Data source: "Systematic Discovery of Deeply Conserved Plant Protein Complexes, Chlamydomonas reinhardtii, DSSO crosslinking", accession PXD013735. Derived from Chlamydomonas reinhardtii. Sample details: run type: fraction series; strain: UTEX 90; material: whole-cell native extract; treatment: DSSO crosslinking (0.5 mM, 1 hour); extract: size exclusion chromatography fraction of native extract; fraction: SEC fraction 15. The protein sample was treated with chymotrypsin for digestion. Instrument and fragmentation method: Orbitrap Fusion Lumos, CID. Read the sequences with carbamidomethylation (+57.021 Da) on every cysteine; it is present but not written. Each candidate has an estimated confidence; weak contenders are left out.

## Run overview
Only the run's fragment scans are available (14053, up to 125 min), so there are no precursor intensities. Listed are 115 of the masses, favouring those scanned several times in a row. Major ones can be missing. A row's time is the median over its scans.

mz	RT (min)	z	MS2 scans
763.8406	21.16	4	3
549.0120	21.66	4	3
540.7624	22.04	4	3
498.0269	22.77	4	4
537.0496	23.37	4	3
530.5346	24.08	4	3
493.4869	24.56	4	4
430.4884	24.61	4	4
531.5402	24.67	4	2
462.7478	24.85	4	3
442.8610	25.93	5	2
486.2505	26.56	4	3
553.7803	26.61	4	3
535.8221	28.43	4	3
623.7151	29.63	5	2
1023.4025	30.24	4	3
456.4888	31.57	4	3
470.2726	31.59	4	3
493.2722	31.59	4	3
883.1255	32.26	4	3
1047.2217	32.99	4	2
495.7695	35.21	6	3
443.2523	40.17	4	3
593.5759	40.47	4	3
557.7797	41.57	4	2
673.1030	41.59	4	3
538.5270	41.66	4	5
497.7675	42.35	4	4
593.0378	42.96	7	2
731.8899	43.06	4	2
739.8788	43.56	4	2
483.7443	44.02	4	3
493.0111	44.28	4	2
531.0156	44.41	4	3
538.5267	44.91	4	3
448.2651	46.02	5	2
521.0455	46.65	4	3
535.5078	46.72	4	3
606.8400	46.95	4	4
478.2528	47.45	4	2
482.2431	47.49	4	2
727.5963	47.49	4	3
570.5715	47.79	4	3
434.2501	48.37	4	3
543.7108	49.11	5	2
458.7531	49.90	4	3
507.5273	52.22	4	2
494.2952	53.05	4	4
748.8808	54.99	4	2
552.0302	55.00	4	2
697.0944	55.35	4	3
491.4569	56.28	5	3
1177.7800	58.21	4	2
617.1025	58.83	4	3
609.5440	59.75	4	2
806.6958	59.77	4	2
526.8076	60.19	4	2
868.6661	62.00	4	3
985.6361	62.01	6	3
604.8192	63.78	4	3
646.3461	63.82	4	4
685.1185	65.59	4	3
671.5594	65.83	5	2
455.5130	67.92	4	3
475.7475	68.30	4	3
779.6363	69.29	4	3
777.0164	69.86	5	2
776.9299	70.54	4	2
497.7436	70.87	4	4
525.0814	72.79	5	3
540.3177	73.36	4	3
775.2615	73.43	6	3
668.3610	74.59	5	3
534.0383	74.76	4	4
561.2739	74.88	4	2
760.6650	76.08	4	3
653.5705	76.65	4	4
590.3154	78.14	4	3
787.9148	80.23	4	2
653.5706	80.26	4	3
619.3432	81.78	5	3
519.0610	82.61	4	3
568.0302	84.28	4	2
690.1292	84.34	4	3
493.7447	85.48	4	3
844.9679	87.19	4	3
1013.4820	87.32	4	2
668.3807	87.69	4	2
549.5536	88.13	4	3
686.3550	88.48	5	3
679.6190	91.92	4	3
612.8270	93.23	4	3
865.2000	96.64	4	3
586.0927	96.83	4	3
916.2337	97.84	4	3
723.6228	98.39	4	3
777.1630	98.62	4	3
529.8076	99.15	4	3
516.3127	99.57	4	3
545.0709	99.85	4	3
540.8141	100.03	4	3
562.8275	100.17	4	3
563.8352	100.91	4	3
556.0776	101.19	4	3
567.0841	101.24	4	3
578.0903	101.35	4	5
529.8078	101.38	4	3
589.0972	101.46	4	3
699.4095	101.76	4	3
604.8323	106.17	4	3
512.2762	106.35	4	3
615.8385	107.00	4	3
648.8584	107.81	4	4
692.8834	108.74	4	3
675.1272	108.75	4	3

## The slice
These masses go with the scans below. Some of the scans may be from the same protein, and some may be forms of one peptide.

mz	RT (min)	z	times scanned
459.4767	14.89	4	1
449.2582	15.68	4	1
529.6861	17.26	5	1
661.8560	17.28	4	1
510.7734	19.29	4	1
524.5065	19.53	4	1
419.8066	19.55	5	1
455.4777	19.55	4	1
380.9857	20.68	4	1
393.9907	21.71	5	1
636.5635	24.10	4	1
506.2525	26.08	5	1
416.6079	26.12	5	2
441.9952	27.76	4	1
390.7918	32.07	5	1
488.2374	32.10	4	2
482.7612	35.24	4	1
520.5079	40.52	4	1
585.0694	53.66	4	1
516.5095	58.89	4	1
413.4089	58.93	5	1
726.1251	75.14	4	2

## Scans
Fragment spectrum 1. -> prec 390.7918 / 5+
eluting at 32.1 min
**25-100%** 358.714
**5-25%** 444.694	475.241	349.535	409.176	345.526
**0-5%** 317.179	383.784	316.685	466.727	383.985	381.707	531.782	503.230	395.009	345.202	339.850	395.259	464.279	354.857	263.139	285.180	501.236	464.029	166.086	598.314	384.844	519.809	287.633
Ions assigned: 444.694 y7++; 475.241 b7++; 409.176 y6++; 466.727 b7-NH3++; 531.782 b8++; 354.857 b8+++; 501.236 y8++; 287.633 y4++
Peptide: KKERYDEIANEMRHM (0.90)
Protein: Elongation factor Tu, chloroplastic (CHLRE_12g498600v5, A0A2K3D3E1)

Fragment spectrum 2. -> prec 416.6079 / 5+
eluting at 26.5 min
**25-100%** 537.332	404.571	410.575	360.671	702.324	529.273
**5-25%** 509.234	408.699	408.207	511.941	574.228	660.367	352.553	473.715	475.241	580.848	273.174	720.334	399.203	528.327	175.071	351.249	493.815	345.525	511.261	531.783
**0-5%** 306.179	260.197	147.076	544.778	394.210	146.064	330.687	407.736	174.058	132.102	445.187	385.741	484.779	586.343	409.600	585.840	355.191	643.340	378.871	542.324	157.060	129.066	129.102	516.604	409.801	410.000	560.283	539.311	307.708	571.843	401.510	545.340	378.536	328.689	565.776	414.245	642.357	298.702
Against scan 1, this peptide measures about 129.08 Da heavier. Recurring here: scan 1's b7++ and b8++. Shifted by that mass, divided by the ion's charge: scan 1's y6++ to 473.715 (y7++ here), y7++ to 509.234 (y8++ here), y8++ to 565.776 (y9++ here).
Ions assigned: 509.234 y8++; 473.715 y7++; 475.241 b7++; 531.783 b8++; 132.102 y1; 378.871 b9+++ M+1; 129.102 b2++; 378.536 b9+++; 565.776 y9++
Peptide: KKERYDEIANEM[Oxidation]RHML (0.60); KKERYDEIANEMRHM[Oxidation]L (0.25)
The doubt is over which residue is modified.
Protein: Elongation factor Tu, chloroplastic (CHLRE_12g498600v5, A0A2K3D3E1)

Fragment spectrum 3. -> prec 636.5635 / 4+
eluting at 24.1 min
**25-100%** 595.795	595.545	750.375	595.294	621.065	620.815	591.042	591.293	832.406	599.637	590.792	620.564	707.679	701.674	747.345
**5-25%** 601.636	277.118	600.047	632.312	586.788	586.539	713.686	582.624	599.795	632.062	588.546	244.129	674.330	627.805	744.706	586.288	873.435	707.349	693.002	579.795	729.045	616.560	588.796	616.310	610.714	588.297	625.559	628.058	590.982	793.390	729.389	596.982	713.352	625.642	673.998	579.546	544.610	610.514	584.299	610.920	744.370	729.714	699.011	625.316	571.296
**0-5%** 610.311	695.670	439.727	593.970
Ions assigned: 750.375 b19+++; 621.065 p-CH4SO++++ M+2; 620.815 p-CH4SO++++ M+1; 599.637 y15+++; 620.564 p-CH4SO++++; 707.679 b18+++; 747.345 b6; 277.118 y2-H2O; 632.312 p-NH3++++; 632.062 p-H2O++++; 674.330 b17+++ M+1; 793.390 b20+++; 673.998 b17+++; 625.316 y5; 571.296 internal-ERER
Peptide: M[Oxidation]DRAKEERERGVTIACTTKEF (0.45)
Protein: Elongation factor Tu, chloroplastic (CHLRE_12g498600v5, A0A2K3D3E1), if the peptide is right

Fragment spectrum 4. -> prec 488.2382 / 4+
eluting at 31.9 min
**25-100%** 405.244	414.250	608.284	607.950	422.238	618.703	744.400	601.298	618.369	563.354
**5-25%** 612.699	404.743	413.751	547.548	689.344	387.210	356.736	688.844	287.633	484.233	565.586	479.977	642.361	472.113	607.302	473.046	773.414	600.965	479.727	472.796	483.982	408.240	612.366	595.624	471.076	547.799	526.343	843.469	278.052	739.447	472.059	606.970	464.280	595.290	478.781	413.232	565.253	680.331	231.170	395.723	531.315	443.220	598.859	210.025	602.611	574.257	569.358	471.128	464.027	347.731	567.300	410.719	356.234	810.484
Ions assigned: 608.284 y14+++ M+1; 607.950 y14+++; 689.344 b11++ M+1; 688.844 b11++; 287.633 y4++; 484.233 p-NH3++++ M+1; 565.586 y13+++ M+1; 600.965 b14+++; 483.982 p-NH3++++; 565.253 y13+++; 680.331 b11-NH3++; 443.220 y3; 574.257 y4; 567.300 b9++; 410.719 b6++
Peptide: KKERYDEIANEMRHM (0.85)
Protein: Elongation factor Tu, chloroplastic (CHLRE_12g498600v5, A0A2K3D3E1)

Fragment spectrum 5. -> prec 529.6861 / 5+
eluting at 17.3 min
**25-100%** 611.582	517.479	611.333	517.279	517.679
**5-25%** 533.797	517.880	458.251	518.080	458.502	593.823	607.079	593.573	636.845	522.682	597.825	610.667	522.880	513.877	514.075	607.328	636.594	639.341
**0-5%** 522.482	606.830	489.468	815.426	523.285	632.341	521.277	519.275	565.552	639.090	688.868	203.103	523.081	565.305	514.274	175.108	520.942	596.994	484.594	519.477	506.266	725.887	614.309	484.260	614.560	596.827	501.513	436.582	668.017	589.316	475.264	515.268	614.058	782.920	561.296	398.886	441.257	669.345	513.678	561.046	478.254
Ions assigned: 533.797 y9++; 597.825 y10++; 610.667 y16+++; 607.328 y5-NH3; 815.426 b8; 203.103 b2; 175.108 a2; 484.594 b14+++ M+1; 725.887 b14++; 484.260 b14+++; 436.582 y11+++; 668.017 y18+++; 589.316 y10-NH3++; 782.920 y14++; 398.886 y10+++; 441.257 y7++; 669.345 b13++
Peptide: TTAIQKGDHKAGEIQGQTRQHARL (0.90)
Protein: Elongation factor Tu, chloroplastic (CHLRE_12g498600v5, A0A2K3D3E1)

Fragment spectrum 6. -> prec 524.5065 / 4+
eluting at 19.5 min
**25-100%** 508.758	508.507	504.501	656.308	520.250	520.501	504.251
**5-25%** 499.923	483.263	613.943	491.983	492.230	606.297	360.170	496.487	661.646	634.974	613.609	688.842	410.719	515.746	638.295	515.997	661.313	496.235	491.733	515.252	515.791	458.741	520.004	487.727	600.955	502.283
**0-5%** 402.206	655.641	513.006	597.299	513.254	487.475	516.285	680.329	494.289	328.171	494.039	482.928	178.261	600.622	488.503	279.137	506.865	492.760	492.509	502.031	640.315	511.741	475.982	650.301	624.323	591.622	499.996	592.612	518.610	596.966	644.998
Relative to scan 4, the neutral mass is about 145.07 Da heavier. Recurring here: scan 4's b6++ and b11++. Moved by the same mass, divided by the ion's charge: scan 4's y4++ to 360.170 (y5++ here), y13+++ to 613.609 (y14+++ here), y14+++ to 656.308 (y15+++ here).
Ions assigned: 508.758 p-CH4SO++++ M+1; 508.507 p-CH4SO++++; 656.308 y15+++; 520.250 p-NH3++++; 520.501 p-NH3++++ M+1; 613.943 y14+++ M+1; 606.297 b14+++; 360.170 y5++; 613.609 y14+++; 688.842 b11++; 410.719 b6++; 638.295 y10++; 520.004 p-H2O++++; 402.206 b6-NH3++; 680.329 b11-NH3++; 328.171 y5-CH4SO++; 279.137 y2; 624.323 b10++
Peptide: KKERYDEIANEM[Oxidation]RHM[Oxidation]L (0.90)
Protein: Elongation factor Tu, chloroplastic (CHLRE_12g498600v5, A0A2K3D3E1)

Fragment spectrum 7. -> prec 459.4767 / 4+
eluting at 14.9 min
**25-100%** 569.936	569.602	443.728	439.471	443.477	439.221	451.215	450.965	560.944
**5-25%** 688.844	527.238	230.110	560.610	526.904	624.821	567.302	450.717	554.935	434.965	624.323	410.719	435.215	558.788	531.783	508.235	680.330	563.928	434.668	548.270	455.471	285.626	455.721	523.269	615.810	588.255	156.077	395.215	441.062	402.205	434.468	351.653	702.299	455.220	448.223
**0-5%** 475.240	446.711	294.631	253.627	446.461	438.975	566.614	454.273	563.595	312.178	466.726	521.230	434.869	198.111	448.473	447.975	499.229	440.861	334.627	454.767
Relative to scan 6, this peptide measures about 260.12 Da lighter. Shared peaks include that scan's b6++, b10++ and b11++. Moved by the same mass, divided by the ion's charge: scan 6's y5++ to 230.110 (y3++ here), y10++ to 508.235 (y8++ here), y14+++ to 526.904 (y12+++ here), y15+++ to 569.602 (y13+++ here).
Ions assigned: 569.936 y13+++ M+1; 569.602 y13+++; 443.728 p-CH4SO++++ M+1; 443.477 p-CH4SO++++; 560.944 b13+++ M+1; 688.844 b11++; 527.238 y12+++ M+1; 230.110 y3++; 560.610 b13+++; 526.904 y12+++; 624.821 b10++ M+1; 567.302 b9++; 624.323 b10++; 410.719 b6++; 558.788 b9-NH3++; 531.783 b8++; 508.235 y8++; 680.330 b11-NH3++; 455.471 p-NH3++++ M+1; 285.626 y4-H2O++; 455.721 p-NH3++++ M+2; 523.269 b8-NH3++; 615.810 b10-NH3++; 588.255 y4; 156.077 y1; 395.215 y3-CH4SO; 402.205 b6-NH3++; 351.653 y5++; 702.299 y5; 455.220 p-NH3++++; 475.240 b7++; 294.631 y4++; 312.178 y2; 466.726 b7-NH3++; 198.111 y3-CH4SO++; 499.229 y8-H2O++
Peptide: KKERYDEIANEM[Oxidation]RH (0.99)
Protein: Elongation factor Tu, chloroplastic (CHLRE_12g498600v5, A0A2K3D3E1)

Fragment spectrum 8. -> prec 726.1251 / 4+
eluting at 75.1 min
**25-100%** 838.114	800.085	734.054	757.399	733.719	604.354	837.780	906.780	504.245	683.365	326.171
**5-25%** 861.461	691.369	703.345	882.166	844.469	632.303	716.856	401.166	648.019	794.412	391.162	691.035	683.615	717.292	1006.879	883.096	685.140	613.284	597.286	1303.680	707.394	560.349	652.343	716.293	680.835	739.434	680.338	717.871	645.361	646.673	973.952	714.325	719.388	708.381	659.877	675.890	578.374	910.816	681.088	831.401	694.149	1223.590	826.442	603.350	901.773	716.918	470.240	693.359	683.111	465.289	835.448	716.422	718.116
Ions assigned: 838.114 y21+++ M+1; 800.085 y20+++; 734.054 y18+++ M+1; 757.399 y19+++; 733.719 y18+++; 837.780 y21+++; 504.245 b5; 861.461 y22+++; 691.369 y17+++ M+1; 703.345 b7; 632.303 b6; 648.019 y16+++; 391.162 b4; 691.035 y17+++; 831.401 b8; 683.111 y23++++
Peptide: GDFALQAQEPCWITSRQIEAGRRVL (0.90)
Protein: Large ribosomal subunit protein uL16c (rpl16, P05726)

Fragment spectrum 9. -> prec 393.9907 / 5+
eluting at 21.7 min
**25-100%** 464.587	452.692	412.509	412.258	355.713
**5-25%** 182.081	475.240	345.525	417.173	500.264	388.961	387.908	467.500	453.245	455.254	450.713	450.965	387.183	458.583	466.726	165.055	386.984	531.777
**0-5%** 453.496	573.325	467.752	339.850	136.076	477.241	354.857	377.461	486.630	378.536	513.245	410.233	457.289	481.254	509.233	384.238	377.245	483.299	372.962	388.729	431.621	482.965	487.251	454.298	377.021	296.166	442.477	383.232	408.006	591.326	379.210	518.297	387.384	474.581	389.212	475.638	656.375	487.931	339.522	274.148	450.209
Ions assigned: 452.692 y7++; 475.240 b7++; 417.173 y6++; 466.726 b7-NH3++; 531.777 b8++; 136.076 immonium Y; 354.857 b8+++; 378.536 b9+++; 509.233 y8++; 274.148 b6+++
Peptide: KKERYDEIANEM[Oxidation]RHM (0.45); KKERYDEIANEMRHM[Oxidation] (0.15)
The doubt is over which residue is modified.
Protein: Elongation factor Tu, chloroplastic (CHLRE_12g498600v5, A0A2K3D3E1), if the peptide is right

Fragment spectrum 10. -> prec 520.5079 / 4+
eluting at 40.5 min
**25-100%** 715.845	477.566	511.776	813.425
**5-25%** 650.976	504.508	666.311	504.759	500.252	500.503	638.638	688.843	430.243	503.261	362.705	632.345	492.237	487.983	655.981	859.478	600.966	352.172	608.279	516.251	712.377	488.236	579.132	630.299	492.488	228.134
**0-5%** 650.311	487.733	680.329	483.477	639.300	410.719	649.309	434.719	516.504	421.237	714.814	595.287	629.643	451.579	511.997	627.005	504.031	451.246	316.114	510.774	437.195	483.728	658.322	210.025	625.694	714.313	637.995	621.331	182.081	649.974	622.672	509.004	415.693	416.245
Relative to scan 6, the neutral mass is about 15.99 Da lighter. Shared peaks include scan 6's b6++ and b11++. Shifted by that mass, divided by the ion's charge: that scan's y5++ to 352.172, y10++ to 630.299, y14+++ to 608.279, y15+++ to 650.976.
Ions assigned: 650.976 y15+++; 504.508 p-CH4SO++++; 504.759 p-CH4SO++++ M+1; 688.843 b11++; 352.172 y5++; 608.279 y14+++; 516.251 p-NH3++++; 630.299 y10++; 650.311 b15+++ M+1; 680.329 b11-NH3++; 410.719 b6++; 516.504 p-NH3++++ M+1; 649.974 b15+++
Peptide: KKERYDEIANEM[Oxidation]RHML (0.50); KKERYDEIANEMRHM[Oxidation]L (0.40)
The doubt is over which residue is modified.
Protein: Elongation factor Tu, chloroplastic (CHLRE_12g498600v5, A0A2K3D3E1)

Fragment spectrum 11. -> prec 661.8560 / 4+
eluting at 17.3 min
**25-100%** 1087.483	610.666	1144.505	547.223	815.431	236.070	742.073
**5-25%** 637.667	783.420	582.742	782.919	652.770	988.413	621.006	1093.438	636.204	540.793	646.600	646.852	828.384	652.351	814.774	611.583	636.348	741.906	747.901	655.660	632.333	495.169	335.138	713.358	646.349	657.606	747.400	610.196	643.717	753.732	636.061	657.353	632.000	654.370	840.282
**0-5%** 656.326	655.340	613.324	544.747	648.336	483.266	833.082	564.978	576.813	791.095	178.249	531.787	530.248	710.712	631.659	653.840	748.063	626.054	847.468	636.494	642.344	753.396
Same neutral mass as scan 5, in a different charge state and at about the same time. The peaks in common include that scan's b8, y14++ and y16+++.
Ions assigned: 610.666 y16+++; 815.431 b8; 783.420 y14++ M+1; 782.919 y14++; 540.793 b10++; 814.774 y22+++; 747.901 y13++ M+1; 657.606 p-NH3++++; 747.400 y13++; 753.732 y20+++ M+1; 657.353 p-H2O++++; 654.370 y11++; 564.978 y15+++; 791.095 y21+++; 531.787 b10-H2O++; 710.712 y19+++; 753.396 y20+++
Peptide: TTAIQKGDHKAGEIQGQTRQHARL (0.90)
Protein: Elongation factor Tu, chloroplastic (CHLRE_12g498600v5, A0A2K3D3E1)

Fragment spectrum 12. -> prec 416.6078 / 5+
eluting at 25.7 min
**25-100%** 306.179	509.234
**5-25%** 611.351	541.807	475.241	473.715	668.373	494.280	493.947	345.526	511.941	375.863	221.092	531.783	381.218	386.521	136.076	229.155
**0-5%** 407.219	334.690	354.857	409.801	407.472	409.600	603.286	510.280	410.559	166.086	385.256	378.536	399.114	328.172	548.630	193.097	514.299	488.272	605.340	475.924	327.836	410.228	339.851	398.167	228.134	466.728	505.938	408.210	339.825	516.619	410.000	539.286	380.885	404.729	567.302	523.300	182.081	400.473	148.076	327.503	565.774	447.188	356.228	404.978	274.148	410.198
Relative to scan 7, this peptide measures about 244.12 Da heavier. The peaks in common include that scan's b7++, b8++ and b9++. Moved by the same mass, divided by the ion's charge: scan 7's y5++ to 473.715 (y7++ here).
Ions assigned: 509.234 y8++; 475.241 b7++; 473.715 y7++; 531.783 b8++; 136.076 immonium Y; 354.857 b8+++; 378.536 b9+++; 466.728 b7-NH3++; 339.825 y8+++; 567.302 b9++; 565.774 y9++; 274.148 b6+++
Peptide: KKERYDEIANEM[Oxidation]RHML (0.55); KKERYDEIANEMRHM[Oxidation]L (0.30)
The doubt is over which residue is modified.
Protein: Elongation factor Tu, chloroplastic (CHLRE_12g498600v5, A0A2K3D3E1)

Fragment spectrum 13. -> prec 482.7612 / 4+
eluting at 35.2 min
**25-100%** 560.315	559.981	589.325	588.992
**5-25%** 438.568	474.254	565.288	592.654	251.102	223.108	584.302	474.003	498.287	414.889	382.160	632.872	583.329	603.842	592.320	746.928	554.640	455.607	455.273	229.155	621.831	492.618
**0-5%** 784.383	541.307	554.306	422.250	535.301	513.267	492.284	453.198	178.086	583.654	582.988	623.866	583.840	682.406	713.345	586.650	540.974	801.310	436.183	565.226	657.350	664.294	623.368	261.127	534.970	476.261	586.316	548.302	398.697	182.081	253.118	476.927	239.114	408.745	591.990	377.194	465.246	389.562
Ions assigned: 560.315 y15+++ M+1; 559.981 y15+++; 589.325 y16+++ M+1; 588.992 y16+++; 251.102 b2; 223.108 a2; 498.287 y13+++; 632.872 y11++; 746.928 y13++; 455.607 y12+++ M+1; 455.273 y12+++; 541.307 y14+++ M+1; 422.250 y11+++; 623.866 y11-H2O++; 682.406 y12++; 540.974 y14+++; 436.183 b4; 565.226 b5; 664.294 b6
Peptide: YSGQEVVNLKGEKIQVH (0.90)
Protein: Elongation factor Tu, chloroplastic (CHLRE_12g498600v5, A0A2K3D3E1)

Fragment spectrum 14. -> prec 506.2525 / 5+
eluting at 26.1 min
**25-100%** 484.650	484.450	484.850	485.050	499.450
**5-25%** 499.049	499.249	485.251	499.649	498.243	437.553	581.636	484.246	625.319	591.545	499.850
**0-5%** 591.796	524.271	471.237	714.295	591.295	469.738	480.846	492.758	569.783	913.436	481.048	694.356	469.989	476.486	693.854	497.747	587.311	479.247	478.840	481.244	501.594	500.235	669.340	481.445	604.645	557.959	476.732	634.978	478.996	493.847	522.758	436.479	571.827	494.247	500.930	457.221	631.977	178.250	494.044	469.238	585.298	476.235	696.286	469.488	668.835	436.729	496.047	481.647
Ions assigned: 581.636 b15+++; 625.319 y5; 524.271 y4; 500.235 b8-NH3++; 557.959 b14+++; 476.732 y8-H2O++ M+1; 634.978 b16+++; 585.298 y10++; 476.235 y8-H2O++
Peptide: MDRAKEERERGVTIACTTKEF (0.90)
Protein: Elongation factor Tu, chloroplastic (CHLRE_12g498600v5, A0A2K3D3E1)

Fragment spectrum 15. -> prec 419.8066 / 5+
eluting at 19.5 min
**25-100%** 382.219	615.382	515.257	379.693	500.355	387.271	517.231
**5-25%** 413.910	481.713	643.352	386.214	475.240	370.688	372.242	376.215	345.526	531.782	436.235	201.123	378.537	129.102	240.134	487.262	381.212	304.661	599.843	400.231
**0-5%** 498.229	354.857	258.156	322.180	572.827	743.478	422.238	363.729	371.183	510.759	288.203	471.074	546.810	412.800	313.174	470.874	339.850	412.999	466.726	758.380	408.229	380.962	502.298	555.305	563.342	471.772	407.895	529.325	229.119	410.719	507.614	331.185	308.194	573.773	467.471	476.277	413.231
Relative to scan 7, this peptide measures about 260.12 Da heavier. Recurring here: scan 7's b6++, b7++ and b8++. Shifted by that mass, divided by the ion's charge: that scan's y5++ to 481.713 (y7++ here).
Ions assigned: 517.231 y8++; 481.713 y7++; 475.240 b7++; 531.782 b8++; 378.537 b9+++; 129.102 b2++; 354.857 b8+++; 466.726 b7-NH3++; 410.719 b6++; 573.773 y9++
Peptide: KKERYDEIANEM[Oxidation]RHM[Oxidation]L (0.90)
Protein: Elongation factor Tu, chloroplastic (CHLRE_12g498600v5, A0A2K3D3E1)

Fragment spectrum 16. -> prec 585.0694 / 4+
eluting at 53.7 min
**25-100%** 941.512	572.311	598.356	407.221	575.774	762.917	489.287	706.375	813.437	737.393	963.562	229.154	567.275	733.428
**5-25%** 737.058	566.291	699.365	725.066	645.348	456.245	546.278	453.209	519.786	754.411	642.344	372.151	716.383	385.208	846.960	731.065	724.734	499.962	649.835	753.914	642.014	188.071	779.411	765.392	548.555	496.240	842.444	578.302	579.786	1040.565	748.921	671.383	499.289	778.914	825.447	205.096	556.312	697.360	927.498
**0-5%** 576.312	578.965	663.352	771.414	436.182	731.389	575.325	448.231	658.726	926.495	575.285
Ions assigned: 407.221 y7++; 762.917 b15++; 706.375 b14++; 813.437 y7; 737.393 y21+++ M+1; 737.058 y21+++; 699.365 y20+++; 725.066 b21+++ M+1; 645.348 y5; 546.278 y4; 754.411 b8; 642.344 y11++; 716.383 y6; 846.960 b17++; 724.734 b21+++; 649.835 b13++; 753.914 b15-H2O++; 642.014 y18+++; 825.447 b9; 926.495 b10
Peptide: KLGDAPATATKEDLLPAVSRHF (0.99)
Protein: Histone deacetylase complex subunit SAP30 Sin3 binding domain-containing protein (CHLRE_01g051450v5, A8HNG7)

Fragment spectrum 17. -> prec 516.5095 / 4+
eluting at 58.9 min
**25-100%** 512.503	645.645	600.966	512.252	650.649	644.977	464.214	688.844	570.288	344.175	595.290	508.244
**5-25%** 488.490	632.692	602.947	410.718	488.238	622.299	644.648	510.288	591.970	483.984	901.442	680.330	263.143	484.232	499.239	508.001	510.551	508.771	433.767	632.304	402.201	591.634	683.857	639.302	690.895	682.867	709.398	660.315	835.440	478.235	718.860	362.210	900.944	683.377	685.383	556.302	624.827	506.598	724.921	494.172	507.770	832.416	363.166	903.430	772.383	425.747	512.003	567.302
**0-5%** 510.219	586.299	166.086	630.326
Relative to scan 6, this peptide measures about 31.99 Da lighter. Recurring here: that scan's b6++ and b11++. Moved by the same mass, divided by the ion's charge: that scan's y5++ to 344.175, y10++ to 622.299, y14+++ to 602.947, y15+++ to 645.645.
Ions assigned: 512.503 p-NH3++++ M+1; 645.645 y15+++; 600.966 b14+++; 512.252 p-NH3++++; 688.844 b11++; 344.175 y5++; 602.947 y14+++; 410.718 b6++; 622.299 y10++; 644.648 b15+++; 901.442 b14++ M+1; 680.330 b11-NH3++; 263.143 y2; 900.944 b14++; 556.302 y4; 832.416 b13++; 512.003 p-H2O++++; 567.302 b9++
Peptide: KKERYDEIANEMRHML (0.99)
Protein: Elongation factor Tu, chloroplastic (CHLRE_12g498600v5, A0A2K3D3E1)

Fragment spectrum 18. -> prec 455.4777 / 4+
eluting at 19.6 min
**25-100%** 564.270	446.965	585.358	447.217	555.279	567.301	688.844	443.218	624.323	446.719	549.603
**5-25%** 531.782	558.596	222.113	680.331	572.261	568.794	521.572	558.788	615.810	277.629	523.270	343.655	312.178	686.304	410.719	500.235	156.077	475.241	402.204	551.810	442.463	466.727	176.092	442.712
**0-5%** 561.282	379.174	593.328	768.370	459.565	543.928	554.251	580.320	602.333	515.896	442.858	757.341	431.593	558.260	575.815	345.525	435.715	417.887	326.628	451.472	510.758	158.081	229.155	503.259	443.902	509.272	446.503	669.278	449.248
Compared with scan 7, the neutral mass is about 16.00 Da lighter. The peaks in common include scan 7's b6++, b7++, b8++, b9++, b10++, b11++, y1 and y2. Moved by the same mass, divided by the ion's charge: scan 7's b13+++ to 555.279, y3++ to 222.113, y4 to 572.261, y5 to 686.304, y5++ to 343.655.
Ions assigned: 564.270 y13+++; 555.279 b13+++; 567.301 b9++; 688.844 b11++; 443.218 y3; 624.323 b10++; 531.782 b8++; 222.113 y3++; 680.331 b11-NH3++; 572.261 y4; 521.572 y12+++; 558.788 b9-NH3++; 615.810 b10-NH3++; 277.629 y4-H2O++; 523.270 b8-NH3++; 343.655 y5++; 312.178 y2; 686.304 y5; 410.719 b6++; 500.235 y8++; 156.077 y1; 475.241 b7++; 402.204 b6-NH3++; 466.727 b7-NH3++; 379.174 y6++; 459.565 b11+++; 554.251 y4-H2O; 757.341 y6; 435.715 y7++; 669.278 y5-NH3
Peptide: KKERYDEIANEMRH (0.99)
Protein: Elongation factor Tu, chloroplastic (CHLRE_12g498600v5, A0A2K3D3E1)

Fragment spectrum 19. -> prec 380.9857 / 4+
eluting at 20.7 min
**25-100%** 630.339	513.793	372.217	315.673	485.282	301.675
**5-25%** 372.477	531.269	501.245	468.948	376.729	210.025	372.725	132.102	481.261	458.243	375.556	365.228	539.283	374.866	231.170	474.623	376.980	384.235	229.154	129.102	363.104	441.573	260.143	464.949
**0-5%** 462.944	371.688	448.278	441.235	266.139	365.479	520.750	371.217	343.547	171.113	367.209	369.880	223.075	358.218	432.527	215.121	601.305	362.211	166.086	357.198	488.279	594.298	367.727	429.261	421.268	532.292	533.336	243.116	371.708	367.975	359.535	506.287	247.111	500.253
Ions assigned: 376.729 p-NH3++++; 376.980 p-NH3++++ M+1; 260.143 b2; 464.949 y12+++; 448.278 y4; 357.198 b3; 421.268 y11+++; 533.336 y9++; 243.116 b2-NH3
Peptide: KMPVKTKFLTKTV (0.90)
Protein: Large ribosomal subunit protein uL16c (rpl16, P05726)

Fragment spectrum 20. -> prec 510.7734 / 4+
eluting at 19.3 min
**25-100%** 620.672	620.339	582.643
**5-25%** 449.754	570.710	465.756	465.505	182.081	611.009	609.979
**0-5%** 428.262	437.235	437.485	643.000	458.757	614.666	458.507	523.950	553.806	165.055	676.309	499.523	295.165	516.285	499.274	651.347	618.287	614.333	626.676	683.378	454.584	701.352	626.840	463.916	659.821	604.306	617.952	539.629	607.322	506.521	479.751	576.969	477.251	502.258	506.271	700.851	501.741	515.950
Ions assigned: 620.672 b17+++ M+1; 620.339 b17+++; 582.643 b16+++; 182.081 y1; 609.979 y16+++; 643.000 y17+++; 523.950 y14+++; 295.165 y2; 516.285 b14+++ M+1; 651.347 y5; 626.840 b12++; 463.916 b13+++; 539.629 b15+++; 506.521 p-NH3++++; 506.271 p-H2O++++; 515.950 b14+++
Peptide: IVEEARRGGVQGHRAELY (0.99)
Protein: Mg-protoporphyrin IX chelatase (CHLRE_05g242000v5, A8I531)

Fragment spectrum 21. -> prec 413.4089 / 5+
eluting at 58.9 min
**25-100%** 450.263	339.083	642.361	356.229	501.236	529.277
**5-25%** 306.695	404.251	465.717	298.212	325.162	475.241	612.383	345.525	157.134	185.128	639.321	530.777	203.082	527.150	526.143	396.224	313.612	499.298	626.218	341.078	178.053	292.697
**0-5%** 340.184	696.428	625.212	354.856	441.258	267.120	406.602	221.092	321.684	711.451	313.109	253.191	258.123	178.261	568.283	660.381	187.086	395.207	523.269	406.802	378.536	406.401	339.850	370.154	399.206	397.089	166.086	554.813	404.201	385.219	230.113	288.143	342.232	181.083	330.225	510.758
Against scan 15, this peptide measures about 31.99 Da lighter. The peaks in common include that scan's b7++, b8+++ and b9+++. Shifted by that mass, divided by the ion's charge: scan 15's y7++ to 465.717, y8++ to 501.236.
Ions assigned: 501.236 y8++; 465.717 y7++; 475.241 b7++; 354.856 b8+++; 523.269 b8-NH3++; 378.536 b9+++
Peptide: KKERYDEIANEMRHML (0.60)
Protein: Elongation factor Tu, chloroplastic (CHLRE_12g498600v5, A0A2K3D3E1), if the peptide is right

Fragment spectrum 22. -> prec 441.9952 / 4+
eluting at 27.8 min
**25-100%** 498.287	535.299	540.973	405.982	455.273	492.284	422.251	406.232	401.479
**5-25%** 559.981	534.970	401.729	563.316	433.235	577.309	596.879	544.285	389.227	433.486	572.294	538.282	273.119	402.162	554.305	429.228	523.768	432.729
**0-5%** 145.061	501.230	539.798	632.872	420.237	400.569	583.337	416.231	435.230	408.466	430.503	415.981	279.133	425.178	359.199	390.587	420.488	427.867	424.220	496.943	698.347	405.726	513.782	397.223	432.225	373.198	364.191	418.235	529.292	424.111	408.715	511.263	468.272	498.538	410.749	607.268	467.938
Relative to scan 13, this peptide measures about 163.06 Da lighter. The peaks in common include that scan's y11++, y11+++, y12+++, y13+++, y14+++ and y15+++. Moved by the same mass: that scan's b4 to 273.119 (b3 here), b5 to 402.162 (b4 here), b6 to 501.230 (b5 here).
Ions assigned: 498.287 y13+++; 540.973 y14+++; 405.982 y14++++; 455.273 y12+++; 422.251 y11+++; 406.232 y14++++ M+1; 559.981 y15+++; 389.227 y10+++; 273.119 b3; 402.162 b4; 145.061 b2; 501.230 b5; 632.872 y11++; 420.237 y15++++; 583.337 y10++; 420.488 y15++++ M+1; 405.726 y7++
Peptide: SGQEVVNLKGEKIQVH (0.90)
Protein: Elongation factor Tu, chloroplastic (CHLRE_12g498600v5, A0A2K3D3E1)

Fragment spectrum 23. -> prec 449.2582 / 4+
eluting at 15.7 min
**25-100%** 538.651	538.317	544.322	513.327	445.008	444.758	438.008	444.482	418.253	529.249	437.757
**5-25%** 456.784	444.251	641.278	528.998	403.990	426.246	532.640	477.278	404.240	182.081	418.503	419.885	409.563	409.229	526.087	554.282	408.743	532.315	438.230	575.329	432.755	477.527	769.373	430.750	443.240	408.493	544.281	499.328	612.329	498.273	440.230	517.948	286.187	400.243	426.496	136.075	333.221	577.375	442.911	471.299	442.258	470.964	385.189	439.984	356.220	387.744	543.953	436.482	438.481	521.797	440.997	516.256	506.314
Ions assigned: 538.651 b14+++ M+1; 538.317 b14+++; 513.327 b9++; 445.008 p-H2O++++ M+1; 444.758 p-H2O++++; 456.784 b8++; 641.278 y5; 426.246 b4-NH3; 182.081 y1; 554.282 y9-NH3++; 769.373 y6; 612.329 y10++; 498.273 y8++; 286.187 b5++; 400.243 b7++; 136.075 immonium Y; 577.375 b10++; 471.299 b12+++ M+1; 470.964 b12+++; 385.189 y6++; 356.220 internal-EII
Peptide: AKRSKVEIIKEKSDY (0.99)
Protein: Uncharacterized protein (CHLRE_08g365692v5, A0A2K3DGU2)

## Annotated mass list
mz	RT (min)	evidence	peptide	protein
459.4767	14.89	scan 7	KKERYDEIANEM[Oxidation]RH	Elongation factor Tu, chloroplastic (A0A2K3D3E1)
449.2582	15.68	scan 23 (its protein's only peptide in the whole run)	AKRSKVEIIKEKSDY	Uncharacterized protein (A0A2K3DGU2) (rests on one peptide)
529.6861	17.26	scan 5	TTAIQKGDHKAGEIQGQTRQHARL	Elongation factor Tu, chloroplastic (A0A2K3D3E1)
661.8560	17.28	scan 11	TTAIQKGDHKAGEIQGQTRQHARL	Elongation factor Tu, chloroplastic (A0A2K3D3E1)
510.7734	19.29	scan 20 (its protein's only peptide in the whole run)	IVEEARRGGVQGHRAELY	Mg-protoporphyrin IX chelatase (A8I531) (rests on one peptide)
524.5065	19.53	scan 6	KKERYDEIANEM[Oxidation]RHM[Oxidation]L	Elongation factor Tu, chloroplastic (A0A2K3D3E1)
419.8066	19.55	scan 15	KKERYDEIANEM[Oxidation]RHM[Oxidation]L	Elongation factor Tu, chloroplastic (A0A2K3D3E1)
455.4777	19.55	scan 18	KKERYDEIANEMRH	Elongation factor Tu, chloroplastic (A0A2K3D3E1)
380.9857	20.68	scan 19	KMPVKTKFLTKTV	rpl16
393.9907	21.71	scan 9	KKERYDEIANEM[Oxidation]RHM (only a guess)	Elongation factor Tu, chloroplastic (A0A2K3D3E1), if the peptide is right
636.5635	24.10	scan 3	M[Oxidation]DRAKEERERGVTIACTTKEF (only a guess)	Elongation factor Tu, chloroplastic (A0A2K3D3E1), if the peptide is right
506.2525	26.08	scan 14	MDRAKEERERGVTIACTTKEF	Elongation factor Tu, chloroplastic (A0A2K3D3E1)
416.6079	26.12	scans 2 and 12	KKERYDEIANEM[Oxidation]RHML (site uncertain)	Elongation factor Tu, chloroplastic (A0A2K3D3E1)
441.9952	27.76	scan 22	SGQEVVNLKGEKIQVH	Elongation factor Tu, chloroplastic (A0A2K3D3E1)
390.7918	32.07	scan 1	KKERYDEIANEMRHM	Elongation factor Tu, chloroplastic (A0A2K3D3E1)
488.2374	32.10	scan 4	KKERYDEIANEMRHM	Elongation factor Tu, chloroplastic (A0A2K3D3E1)
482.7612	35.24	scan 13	YSGQEVVNLKGEKIQVH	Elongation factor Tu, chloroplastic (A0A2K3D3E1)
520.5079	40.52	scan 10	KKERYDEIANEM[Oxidation]RHML (site uncertain)	Elongation factor Tu, chloroplastic (A0A2K3D3E1)
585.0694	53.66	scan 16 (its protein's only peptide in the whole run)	KLGDAPATATKEDLLPAVSRHF	Histone deacetylase complex subunit SAP30 Sin3 binding domain-containing protein (A8HNG7) (rests on one peptide)
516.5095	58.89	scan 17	KKERYDEIANEMRHML	Elongation factor Tu, chloroplastic (A0A2K3D3E1)
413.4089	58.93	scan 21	KKERYDEIANEMRHML (uncertain)	Elongation factor Tu, chloroplastic (A0A2K3D3E1), if the peptide is right
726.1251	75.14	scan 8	GDFALQAQEPCWITSRQIEAGRRVL	rpl16

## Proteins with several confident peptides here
- Scans 1, 2, 4, 5, 6, 7, 10, 11, 12, 13, 14, 15, 17, 18 and 22: 7 peptides of Elongation factor Tu, chloroplastic (CHLRE_12g498600v5, A0A2K3D3E1). These scans cover residues 99-119, 162-185, 209-224 and 261-277 of its 502 residues. Scans 3, 9 and 21 may belong here too.
- Scans 8 and 19: 2 peptides of Large ribosomal subunit protein uL16c (rpl16, P05726). These scans cover residues 30-54 and 124-136 of its 136 residues.